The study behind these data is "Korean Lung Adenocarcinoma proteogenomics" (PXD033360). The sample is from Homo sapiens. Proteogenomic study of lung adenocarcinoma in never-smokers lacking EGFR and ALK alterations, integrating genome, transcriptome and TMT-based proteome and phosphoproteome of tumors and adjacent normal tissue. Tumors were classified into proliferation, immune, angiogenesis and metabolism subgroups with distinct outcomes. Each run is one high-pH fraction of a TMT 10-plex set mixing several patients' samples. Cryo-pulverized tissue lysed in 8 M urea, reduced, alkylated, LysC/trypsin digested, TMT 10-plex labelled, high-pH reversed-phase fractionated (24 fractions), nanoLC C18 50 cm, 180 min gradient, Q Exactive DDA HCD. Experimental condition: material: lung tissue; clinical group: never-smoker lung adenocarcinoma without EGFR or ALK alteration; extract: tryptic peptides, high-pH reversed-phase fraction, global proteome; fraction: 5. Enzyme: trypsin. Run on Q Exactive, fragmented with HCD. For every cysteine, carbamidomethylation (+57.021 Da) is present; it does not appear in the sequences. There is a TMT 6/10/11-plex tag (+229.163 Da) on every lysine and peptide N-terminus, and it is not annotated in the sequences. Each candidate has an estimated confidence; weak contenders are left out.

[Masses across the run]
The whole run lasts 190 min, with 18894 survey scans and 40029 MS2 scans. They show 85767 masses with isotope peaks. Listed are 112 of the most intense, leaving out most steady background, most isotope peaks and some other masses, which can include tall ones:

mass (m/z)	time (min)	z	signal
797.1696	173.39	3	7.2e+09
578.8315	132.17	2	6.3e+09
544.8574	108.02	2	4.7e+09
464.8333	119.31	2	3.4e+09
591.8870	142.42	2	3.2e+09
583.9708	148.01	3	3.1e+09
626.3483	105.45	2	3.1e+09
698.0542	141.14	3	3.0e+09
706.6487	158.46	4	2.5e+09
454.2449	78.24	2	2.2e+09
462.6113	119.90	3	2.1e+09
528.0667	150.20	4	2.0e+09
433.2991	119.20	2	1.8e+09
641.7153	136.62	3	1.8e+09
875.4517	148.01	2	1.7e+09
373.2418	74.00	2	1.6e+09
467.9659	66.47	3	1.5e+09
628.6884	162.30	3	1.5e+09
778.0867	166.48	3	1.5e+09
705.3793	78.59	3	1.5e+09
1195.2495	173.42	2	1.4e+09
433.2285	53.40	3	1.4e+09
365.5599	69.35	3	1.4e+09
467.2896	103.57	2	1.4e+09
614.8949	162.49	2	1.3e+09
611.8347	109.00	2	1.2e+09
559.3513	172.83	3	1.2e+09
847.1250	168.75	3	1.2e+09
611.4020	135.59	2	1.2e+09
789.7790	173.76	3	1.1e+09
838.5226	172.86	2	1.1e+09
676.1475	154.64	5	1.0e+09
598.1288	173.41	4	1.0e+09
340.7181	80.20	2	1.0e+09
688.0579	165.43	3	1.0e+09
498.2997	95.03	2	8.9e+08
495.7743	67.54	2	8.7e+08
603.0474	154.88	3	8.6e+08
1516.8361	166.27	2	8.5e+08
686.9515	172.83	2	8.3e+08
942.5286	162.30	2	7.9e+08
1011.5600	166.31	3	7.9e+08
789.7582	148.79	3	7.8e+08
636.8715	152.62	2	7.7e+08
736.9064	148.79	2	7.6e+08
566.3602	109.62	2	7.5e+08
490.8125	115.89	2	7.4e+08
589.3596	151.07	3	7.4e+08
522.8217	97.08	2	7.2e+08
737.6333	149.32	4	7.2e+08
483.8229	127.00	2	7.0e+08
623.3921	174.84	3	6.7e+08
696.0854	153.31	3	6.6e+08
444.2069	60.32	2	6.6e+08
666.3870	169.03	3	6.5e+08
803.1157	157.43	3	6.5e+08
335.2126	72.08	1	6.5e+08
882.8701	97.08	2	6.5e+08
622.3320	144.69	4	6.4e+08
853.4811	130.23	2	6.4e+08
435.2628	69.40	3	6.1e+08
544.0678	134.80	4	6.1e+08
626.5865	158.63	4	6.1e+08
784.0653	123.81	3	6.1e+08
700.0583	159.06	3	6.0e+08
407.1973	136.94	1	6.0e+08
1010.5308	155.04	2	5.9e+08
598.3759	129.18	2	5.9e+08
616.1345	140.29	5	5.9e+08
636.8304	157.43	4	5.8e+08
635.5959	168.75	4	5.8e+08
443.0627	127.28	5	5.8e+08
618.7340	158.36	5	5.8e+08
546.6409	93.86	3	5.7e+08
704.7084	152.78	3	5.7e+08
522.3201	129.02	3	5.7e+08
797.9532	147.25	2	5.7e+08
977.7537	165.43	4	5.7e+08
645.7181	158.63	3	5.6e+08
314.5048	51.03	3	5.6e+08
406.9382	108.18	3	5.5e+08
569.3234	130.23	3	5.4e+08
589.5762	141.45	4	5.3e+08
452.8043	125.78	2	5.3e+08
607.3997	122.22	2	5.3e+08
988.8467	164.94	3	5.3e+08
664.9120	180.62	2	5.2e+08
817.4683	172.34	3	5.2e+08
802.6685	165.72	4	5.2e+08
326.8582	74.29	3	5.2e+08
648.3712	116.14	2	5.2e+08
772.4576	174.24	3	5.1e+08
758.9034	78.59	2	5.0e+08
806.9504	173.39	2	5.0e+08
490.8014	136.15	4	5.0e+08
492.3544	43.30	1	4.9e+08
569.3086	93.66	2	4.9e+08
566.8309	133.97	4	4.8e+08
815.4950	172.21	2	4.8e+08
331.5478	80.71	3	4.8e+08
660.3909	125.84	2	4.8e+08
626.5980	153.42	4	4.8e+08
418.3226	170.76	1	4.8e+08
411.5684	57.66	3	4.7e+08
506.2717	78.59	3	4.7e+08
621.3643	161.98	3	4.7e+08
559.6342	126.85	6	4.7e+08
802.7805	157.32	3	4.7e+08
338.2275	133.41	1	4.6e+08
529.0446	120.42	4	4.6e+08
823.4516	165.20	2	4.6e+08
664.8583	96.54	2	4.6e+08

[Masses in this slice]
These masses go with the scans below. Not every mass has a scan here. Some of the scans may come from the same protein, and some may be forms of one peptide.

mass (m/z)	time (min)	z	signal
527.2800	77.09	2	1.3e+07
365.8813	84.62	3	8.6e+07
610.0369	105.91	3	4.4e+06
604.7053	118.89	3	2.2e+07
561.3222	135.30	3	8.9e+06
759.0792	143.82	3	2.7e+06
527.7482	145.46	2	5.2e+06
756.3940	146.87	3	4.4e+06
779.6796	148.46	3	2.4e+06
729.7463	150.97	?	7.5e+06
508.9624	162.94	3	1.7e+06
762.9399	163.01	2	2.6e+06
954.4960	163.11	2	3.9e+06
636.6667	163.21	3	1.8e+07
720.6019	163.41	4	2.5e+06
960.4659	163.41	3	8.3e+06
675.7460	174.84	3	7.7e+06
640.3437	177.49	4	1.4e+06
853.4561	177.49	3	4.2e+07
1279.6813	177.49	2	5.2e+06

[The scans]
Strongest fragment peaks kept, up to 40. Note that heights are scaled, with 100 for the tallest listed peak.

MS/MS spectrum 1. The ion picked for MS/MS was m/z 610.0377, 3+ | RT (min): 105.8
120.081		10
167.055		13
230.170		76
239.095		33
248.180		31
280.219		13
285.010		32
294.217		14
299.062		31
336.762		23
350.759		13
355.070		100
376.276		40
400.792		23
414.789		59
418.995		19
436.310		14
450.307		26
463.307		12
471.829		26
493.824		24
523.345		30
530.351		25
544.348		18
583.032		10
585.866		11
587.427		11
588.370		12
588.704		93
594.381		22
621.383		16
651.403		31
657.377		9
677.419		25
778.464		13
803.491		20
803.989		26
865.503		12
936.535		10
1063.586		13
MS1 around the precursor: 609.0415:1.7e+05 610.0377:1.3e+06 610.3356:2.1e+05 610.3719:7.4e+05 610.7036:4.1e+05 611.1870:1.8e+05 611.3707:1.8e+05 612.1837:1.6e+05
Fragment ions:
376.276	y1
523.345	y2
594.381	y3
587.427	b1
294.217	b1^2+
350.759	b2^2+
414.789	b3^2+
450.307	b4^2+
493.824	b5^2+
544.348	b6^2+
677.419	y4-CH4SO
778.464	y5-CH4SO
865.503	y6-CH4SO
936.535	y7-CH4SO
588.704	p-CH4SO^3+
120.081	imm F
230.170	intact tag
Ranked matches:
#1 KIQASTM[Oxidation]AFK	0.99

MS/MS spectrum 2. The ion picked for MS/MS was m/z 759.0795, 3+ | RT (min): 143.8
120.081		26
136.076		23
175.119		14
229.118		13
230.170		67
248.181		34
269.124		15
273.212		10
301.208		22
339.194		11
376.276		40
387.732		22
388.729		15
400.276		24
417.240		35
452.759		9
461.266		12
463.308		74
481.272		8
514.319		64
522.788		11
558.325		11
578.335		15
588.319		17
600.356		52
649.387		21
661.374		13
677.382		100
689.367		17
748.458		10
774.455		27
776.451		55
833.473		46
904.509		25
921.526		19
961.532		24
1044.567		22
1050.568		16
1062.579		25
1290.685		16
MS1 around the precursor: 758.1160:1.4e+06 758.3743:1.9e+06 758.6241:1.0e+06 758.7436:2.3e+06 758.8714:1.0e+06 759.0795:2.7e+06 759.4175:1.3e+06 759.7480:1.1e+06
Fragment ions:
376.276	y1
463.308	y2
578.335	y3
301.208	b1
400.276	b2
514.319	b3
677.382	b4
776.451	b5
833.473	b6
904.509	b7
961.532	b8
1062.579	b9
1290.685	b11
661.374	y4-CH4SO
774.455	y5-CH4SO
921.526	y6-CH4SO
1050.568	y7-CH4SO
1044.567	b9-H2O
273.212	a1
649.387	a4
748.458	a5
229.118	int. VE
120.081	imm F
136.076	imm Y
230.170	intact tag
Ranked matches:
#1 AVNYVGAGTVEFIM[Oxidation]DSK	0.90

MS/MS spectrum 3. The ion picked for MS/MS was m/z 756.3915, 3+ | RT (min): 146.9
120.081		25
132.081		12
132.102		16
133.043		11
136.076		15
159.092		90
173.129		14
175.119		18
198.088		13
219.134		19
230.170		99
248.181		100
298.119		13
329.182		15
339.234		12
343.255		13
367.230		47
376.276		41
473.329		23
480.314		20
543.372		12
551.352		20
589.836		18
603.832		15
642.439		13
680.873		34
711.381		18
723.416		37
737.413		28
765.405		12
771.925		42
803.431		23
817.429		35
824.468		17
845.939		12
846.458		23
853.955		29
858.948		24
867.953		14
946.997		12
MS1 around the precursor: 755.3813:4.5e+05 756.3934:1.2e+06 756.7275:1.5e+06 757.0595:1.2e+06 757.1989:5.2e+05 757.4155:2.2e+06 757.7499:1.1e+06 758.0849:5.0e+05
Fragment ions:
132.102	y1
219.134	y2
367.230	b1
480.314	b2
551.352	b3
711.381	b4
824.468	b5
603.832	b8^2+
680.873	b10^2+
737.413	b11^2+
817.429	b12^2+
867.953	b13^2+
329.182	y3-H2O
858.948	b13-H2O^2+
339.234	a1
133.043	imm C(cam)
159.092	imm W
230.170	intact tag
Ranked matches:
#1 HLACLPREPGLCTWQSL	0.99

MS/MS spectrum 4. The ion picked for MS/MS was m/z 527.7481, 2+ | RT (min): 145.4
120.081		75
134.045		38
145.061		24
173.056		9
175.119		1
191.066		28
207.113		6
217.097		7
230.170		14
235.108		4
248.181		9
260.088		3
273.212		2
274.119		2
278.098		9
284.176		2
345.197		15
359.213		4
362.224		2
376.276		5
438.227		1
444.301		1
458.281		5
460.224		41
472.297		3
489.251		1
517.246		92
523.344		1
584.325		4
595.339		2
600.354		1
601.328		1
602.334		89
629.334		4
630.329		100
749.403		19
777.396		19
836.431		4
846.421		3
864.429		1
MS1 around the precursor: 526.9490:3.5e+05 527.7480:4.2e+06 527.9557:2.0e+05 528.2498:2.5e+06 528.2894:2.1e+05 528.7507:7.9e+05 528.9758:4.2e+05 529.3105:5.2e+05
Fragment ions:
134.045	y1
191.066	y2
278.098	y3
345.197	b1
460.224	b2
517.246	b3
630.329	b4
777.396	b5
864.429	b6
173.056	y2-H2O
260.088	y3-H2O
846.421	b6-H2O
489.251	a3
602.334	a4
749.403	a5
836.431	a6
145.061	int. SG
207.113	int. FS-CO
217.097	int. FS-H2O
235.108	int. FS
120.081	imm F
230.170	intact tag
Ranked matches:
#1 DDGLFSGD	0.99

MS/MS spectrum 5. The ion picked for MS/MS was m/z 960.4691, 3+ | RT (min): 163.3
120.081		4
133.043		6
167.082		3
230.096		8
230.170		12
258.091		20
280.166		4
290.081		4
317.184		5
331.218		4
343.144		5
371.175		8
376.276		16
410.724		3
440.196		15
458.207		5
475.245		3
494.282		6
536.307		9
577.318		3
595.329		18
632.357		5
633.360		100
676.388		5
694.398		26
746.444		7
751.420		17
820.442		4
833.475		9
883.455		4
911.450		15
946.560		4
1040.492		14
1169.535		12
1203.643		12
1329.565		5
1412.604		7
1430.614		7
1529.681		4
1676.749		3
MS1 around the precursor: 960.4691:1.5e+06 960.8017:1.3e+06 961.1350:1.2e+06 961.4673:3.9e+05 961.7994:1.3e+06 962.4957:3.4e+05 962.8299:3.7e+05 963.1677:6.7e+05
Fragment ions:
376.276	y1
536.307	y2
633.360	y3
317.184	y3^2+
746.444	y4
833.475	y5
946.560	y6
1203.643	y8
331.218	b1
494.282	b2
595.329	b3
694.398	b4
751.420	b5
911.450	b6
1040.492	b7
1169.535	b8
1329.565	b9
1430.614	b10
1529.681	b11
1676.749	b12
577.318	b3-H2O
676.388	b4-H2O
1412.604	b10-H2O
883.455	a6
230.096	int. PC-CO
258.091	int. PC
290.081	int. CE
371.175	int. PCL
458.207	int. PCLS
120.081	imm F
133.043	imm C(cam)
230.170	intact tag
Ranked matches:
#1 TYTVGCEECTVFPCLSIPCK	0.99

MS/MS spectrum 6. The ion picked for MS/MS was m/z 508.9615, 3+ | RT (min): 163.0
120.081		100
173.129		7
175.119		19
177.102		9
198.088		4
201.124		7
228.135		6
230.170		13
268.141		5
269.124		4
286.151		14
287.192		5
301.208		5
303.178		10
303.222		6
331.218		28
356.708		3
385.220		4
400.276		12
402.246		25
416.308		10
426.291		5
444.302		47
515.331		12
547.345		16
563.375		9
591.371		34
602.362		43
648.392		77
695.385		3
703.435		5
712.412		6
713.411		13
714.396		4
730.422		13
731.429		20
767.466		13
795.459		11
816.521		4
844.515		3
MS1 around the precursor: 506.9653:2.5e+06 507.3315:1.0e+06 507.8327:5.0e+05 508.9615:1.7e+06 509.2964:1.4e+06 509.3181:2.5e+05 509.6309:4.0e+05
Fragment ions:
175.119	y1
303.178	y2
402.246	y3
515.331	y4
602.362	y5
730.422	y6
331.218	b1
444.302	b2
591.371	b3
648.392	b4
795.459	b5
286.151	y2-NH3
385.220	y3-NH3
712.412	y6-H2O
356.708	y6-H2O^2+
426.291	b2-H2O
303.222	a1
416.308	a2
563.375	a3
767.466	a5
173.129	int. SL-CO
201.124	int. SL
228.135	int. VQ
120.081	imm F
230.170	intact tag
Ranked matches:
#1 TLFGFQSLVQR	0.99

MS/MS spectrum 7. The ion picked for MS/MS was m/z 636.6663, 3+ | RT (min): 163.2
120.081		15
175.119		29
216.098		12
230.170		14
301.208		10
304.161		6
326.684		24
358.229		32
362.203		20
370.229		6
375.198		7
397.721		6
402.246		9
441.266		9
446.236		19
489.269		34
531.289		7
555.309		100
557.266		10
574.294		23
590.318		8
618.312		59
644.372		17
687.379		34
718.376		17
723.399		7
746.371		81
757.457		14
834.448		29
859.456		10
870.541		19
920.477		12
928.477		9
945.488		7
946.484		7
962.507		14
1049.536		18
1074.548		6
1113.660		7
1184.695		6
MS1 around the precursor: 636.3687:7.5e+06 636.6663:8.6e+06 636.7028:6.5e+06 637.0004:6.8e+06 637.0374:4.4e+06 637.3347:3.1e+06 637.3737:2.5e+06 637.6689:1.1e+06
Fragment ions:
175.119	y1
304.161	y2
375.198	y3
446.236	y4
574.294	y5
687.379	y6
834.448	y7
962.507	y8
1049.536	y9
358.229	b1
489.269	b2
618.312	b3
746.371	b4
859.456	b5
946.484	b6
1074.548	b7
557.266	y5-NH3
928.477	b6-H2O
590.318	a3
718.376	a4
216.098	int. SQ
120.081	imm F
230.170	intact tag
Ranked matches:
#1 QMEQISQFLQAAER	0.99

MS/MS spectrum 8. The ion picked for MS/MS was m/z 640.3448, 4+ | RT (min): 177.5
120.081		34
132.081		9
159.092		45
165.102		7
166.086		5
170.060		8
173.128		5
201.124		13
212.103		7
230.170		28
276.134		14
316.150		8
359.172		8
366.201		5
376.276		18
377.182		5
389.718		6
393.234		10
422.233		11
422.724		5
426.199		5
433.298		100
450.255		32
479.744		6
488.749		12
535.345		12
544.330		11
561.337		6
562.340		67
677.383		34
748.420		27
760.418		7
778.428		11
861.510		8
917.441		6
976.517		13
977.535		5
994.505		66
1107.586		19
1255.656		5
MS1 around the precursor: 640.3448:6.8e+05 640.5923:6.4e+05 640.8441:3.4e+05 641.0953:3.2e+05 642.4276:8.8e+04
Fragment ions:
376.276	y1
433.298	y2
562.340	y3
748.420	y4
861.510	y5
393.234	b1
450.255	b2
677.383	b4
778.428	b5
994.505	b7
1107.586	b8
544.330	y3-H2O
366.201	y4-NH3^2+
760.418	b5-H2O
535.345	a3
173.128	int. TV-CO
201.124	int. TV
276.134	int. FQ
316.150	int. TVD
359.172	int. FQT-H2O
377.182	int. FQT
120.081	imm F
159.092	imm W
230.170	intact tag
Ranked matches:
#1 YGINTTDIFQTVDLWEGK	0.99

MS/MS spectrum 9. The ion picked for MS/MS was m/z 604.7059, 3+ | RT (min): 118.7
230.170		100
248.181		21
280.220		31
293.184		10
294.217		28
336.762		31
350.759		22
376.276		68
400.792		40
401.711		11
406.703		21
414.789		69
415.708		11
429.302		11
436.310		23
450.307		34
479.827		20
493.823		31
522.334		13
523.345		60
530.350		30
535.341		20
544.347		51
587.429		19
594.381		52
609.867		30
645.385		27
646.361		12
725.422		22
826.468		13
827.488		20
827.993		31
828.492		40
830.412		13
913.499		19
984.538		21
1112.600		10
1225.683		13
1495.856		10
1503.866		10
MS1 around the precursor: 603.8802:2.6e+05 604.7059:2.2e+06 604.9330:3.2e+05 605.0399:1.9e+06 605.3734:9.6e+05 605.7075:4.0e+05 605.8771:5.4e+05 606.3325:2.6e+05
Against scan 1, the neutral mass is about 16.00 Da lighter. Shared peaks include scan 1's b2^2+, b3^2+, b4^2+, b5^2+, b6^2+, y1, y2 and y3.
Fragment ions:
376.276	y1
523.345	y2
594.381	y3
725.422	y4
826.468	y5
913.499	y6
984.538	y7
1112.600	y8
1225.683	y9
587.429	b1
294.217	b1^2+
350.759	b2^2+
414.789	b3^2+
450.307	b4^2+
493.823	b5^2+
544.347	b6^2+
609.867	b7^2+
645.385	b8^2+
535.341	b6-H2O^2+
230.170	intact tag
Ranked matches:
#1 KIQASTMAFK	0.99

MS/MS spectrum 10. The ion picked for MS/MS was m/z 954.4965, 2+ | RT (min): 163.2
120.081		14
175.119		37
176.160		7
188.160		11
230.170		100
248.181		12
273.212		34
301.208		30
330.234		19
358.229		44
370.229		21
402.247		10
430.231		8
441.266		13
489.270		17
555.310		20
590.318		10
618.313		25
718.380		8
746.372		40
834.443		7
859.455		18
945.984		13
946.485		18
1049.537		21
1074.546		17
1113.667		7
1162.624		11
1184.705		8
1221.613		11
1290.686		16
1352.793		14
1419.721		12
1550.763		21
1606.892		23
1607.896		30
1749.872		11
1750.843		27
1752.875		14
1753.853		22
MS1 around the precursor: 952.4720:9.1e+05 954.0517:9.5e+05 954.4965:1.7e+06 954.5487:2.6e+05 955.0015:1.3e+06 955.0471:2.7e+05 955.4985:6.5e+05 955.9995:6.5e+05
The same neutral mass as scan 7, in a different charge state and at about the same time. Shared peaks include scan 7's b3, b4, b5, b6, b7, y1, y7 and y9.
Fragment ions:
175.119	y1
834.443	y7
1049.537	y9
1162.624	y10
1290.686	y11
1419.721	y12
1550.763	y13
358.229	b1
489.270	b2
618.313	b3
746.372	b4
859.455	b5
946.485	b6
1074.546	b7
1221.613	b8
330.234	a1
590.318	a3
718.380	a4
945.984	p-NH3^2+
120.081	imm F
230.170	intact tag
Ranked matches:
#1 QMEQISQFLQAAER	0.99

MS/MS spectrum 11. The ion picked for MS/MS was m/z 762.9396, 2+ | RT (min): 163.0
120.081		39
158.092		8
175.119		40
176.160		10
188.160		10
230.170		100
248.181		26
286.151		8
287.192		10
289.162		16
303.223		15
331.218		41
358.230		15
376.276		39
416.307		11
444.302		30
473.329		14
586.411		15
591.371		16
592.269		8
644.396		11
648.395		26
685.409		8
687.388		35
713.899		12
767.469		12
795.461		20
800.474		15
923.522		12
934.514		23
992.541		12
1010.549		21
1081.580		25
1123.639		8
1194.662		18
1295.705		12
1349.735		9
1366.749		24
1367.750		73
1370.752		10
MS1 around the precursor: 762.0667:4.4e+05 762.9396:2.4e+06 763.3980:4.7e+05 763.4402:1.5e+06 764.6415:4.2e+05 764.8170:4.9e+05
Same neutral mass as scan 6, at another charge and at about the same time. Shared peaks include that scan's b1, b2, b3, b4, b5 and y1.
Fragment ions:
175.119	y1
934.514	y8
1081.580	y9
1194.662	y10
331.218	b1
444.302	b2
591.371	b3
648.395	b4
795.461	b5
923.522	b6
1010.549	b7
1123.639	b8
158.092	y1-NH3
286.151	y2-NH3
992.541	b7-H2O
303.223	a1
416.307	a2
767.469	a5
120.081	imm F
230.170	intact tag
Ranked matches:
#1 TLFGFQSLVQR	0.99

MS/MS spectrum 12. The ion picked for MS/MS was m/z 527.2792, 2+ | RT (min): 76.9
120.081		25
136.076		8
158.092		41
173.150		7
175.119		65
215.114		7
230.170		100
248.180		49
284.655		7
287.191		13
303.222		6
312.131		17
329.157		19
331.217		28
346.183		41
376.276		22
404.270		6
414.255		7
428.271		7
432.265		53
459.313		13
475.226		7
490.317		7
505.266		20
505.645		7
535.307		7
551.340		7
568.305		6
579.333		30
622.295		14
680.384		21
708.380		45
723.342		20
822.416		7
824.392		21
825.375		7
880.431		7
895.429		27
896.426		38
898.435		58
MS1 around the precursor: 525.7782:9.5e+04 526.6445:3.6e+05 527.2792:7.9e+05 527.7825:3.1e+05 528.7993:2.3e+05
Fragment ions:
175.119	y1
346.183	y3
475.226	y4
622.295	y5
723.342	y6
331.217	b1
432.265	b2
579.333	b3
708.380	b4
822.416	b5
158.092	y1-NH3
215.114	y2-NH3
329.157	y3-NH3
414.255	b2-H2O
303.222	a1
404.270	a2
551.340	a3
680.384	a4
120.081	imm F
230.170	intact tag
Ranked matches:
#1 TTFENGR	0.99

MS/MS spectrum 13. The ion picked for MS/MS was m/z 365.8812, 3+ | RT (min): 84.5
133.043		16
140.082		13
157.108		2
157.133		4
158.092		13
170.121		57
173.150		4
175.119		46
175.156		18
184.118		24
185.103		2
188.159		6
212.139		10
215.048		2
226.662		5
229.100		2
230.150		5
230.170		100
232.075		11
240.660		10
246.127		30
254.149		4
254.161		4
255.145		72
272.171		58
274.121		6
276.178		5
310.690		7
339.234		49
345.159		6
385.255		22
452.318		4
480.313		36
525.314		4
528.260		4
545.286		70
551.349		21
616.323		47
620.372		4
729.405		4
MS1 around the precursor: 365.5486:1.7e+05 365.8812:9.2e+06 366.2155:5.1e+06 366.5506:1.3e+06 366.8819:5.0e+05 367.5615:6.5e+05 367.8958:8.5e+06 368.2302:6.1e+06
Fragment ions:
175.119	y1
272.171	y2
385.255	y3
545.286	y4
616.323	y5
729.405	y6
184.118	b1^2+
480.313	b2
240.660	b2^2+
551.349	b3
276.178	b3^2+
157.108	y1-H2O
158.092	y1-NH3
254.161	y2-H2O
255.145	y2-NH3
528.260	y4-NH3
339.234	a1
452.318	a2
232.075	int. AC
246.127	int. CL-CO
274.121	int. CL
345.159	int. LAC
133.043	imm C(cam)
230.170	intact tag
Ranked matches:
#1 HLACLPR	0.99

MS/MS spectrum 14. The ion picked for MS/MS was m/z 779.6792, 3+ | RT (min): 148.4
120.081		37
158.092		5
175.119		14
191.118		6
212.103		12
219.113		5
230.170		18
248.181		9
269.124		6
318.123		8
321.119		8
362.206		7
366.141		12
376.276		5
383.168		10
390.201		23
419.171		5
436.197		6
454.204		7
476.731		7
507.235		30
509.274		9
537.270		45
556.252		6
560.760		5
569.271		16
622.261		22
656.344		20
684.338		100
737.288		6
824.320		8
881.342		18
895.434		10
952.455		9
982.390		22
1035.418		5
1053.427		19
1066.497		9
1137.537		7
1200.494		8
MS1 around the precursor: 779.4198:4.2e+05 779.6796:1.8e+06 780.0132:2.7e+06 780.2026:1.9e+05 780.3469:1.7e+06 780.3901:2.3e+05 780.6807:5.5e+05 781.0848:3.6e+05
Fragment ions:
175.119	y1
436.197	y3
507.235	y4
622.261	y5
737.288	y6
824.320	y7
881.342	y8
982.390	y9
1053.427	y10
1200.494	y11
390.201	b1
537.270	b2
684.338	b3
895.434	b5
952.455	b6
1066.497	b7
1137.537	b8
158.092	y1-NH3
318.123	y2-NH3
419.171	y3-NH3
1035.418	y10-H2O
362.206	a1
509.274	a2
656.344	a3
191.118	int. AF-CO
212.103	int. PN
219.113	int. AF
269.124	int. PNG
383.168	int. PNGN
454.204	int. PNGNA
120.081	imm F
230.170	intact tag
Ranked matches:
#1 CFFPNGNAFATGSDDATCR	0.99

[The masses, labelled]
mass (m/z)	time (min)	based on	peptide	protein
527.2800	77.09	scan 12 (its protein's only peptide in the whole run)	TTFENGR	APOD (rests on one peptide)
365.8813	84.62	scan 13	HLACLPR	TIMP1
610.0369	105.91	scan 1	KIQASTM[Oxidation]AFK	TAGLN2
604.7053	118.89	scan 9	KIQASTMAFK	TAGLN2
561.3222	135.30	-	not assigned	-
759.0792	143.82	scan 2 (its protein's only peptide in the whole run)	AVNYVGAGTVEFIM[Oxidation]DSK	MCCC1 (rests on one peptide)
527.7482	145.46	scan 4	DDGLFSGD	TAGLN2
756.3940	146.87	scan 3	HLACLPREPGLCTWQSL	TIMP1
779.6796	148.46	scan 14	CFFPNGNAFATGSDDATCR	GNB1
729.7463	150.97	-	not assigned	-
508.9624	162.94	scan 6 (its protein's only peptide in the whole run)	TLFGFQSLVQR	MTMR11 (rests on one peptide)
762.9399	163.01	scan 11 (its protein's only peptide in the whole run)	TLFGFQSLVQR	MTMR11 (rests on one peptide)
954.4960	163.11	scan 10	QMEQISQFLQAAER	TAGLN2
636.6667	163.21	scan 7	QMEQISQFLQAAER	TAGLN2
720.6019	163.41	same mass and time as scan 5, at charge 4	TYTVGCEECTVFPCLSIPCK	TIMP1
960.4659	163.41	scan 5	TYTVGCEECTVFPCLSIPCK	TIMP1
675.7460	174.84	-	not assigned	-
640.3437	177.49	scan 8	YGINTTDIFQTVDLWEGK	TAGLN2
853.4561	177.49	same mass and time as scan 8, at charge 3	YGINTTDIFQTVDLWEGK	TAGLN2
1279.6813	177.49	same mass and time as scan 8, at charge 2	YGINTTDIFQTVDLWEGK	TAGLN2

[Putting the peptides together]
- Scans 1, 4, 7, 8, 9 and 10: 4 peptides of Transgelin-2 (TAGLN2, P37802). These scans cover residues 79-120 and 140-147 of its 199 residues.
- Scans 3, 5 and 13: 3 peptides of Metalloproteinase inhibitor 1 (TIMP1, P01033). These scans cover residues 142-161 and 186-202 of its 207 residues.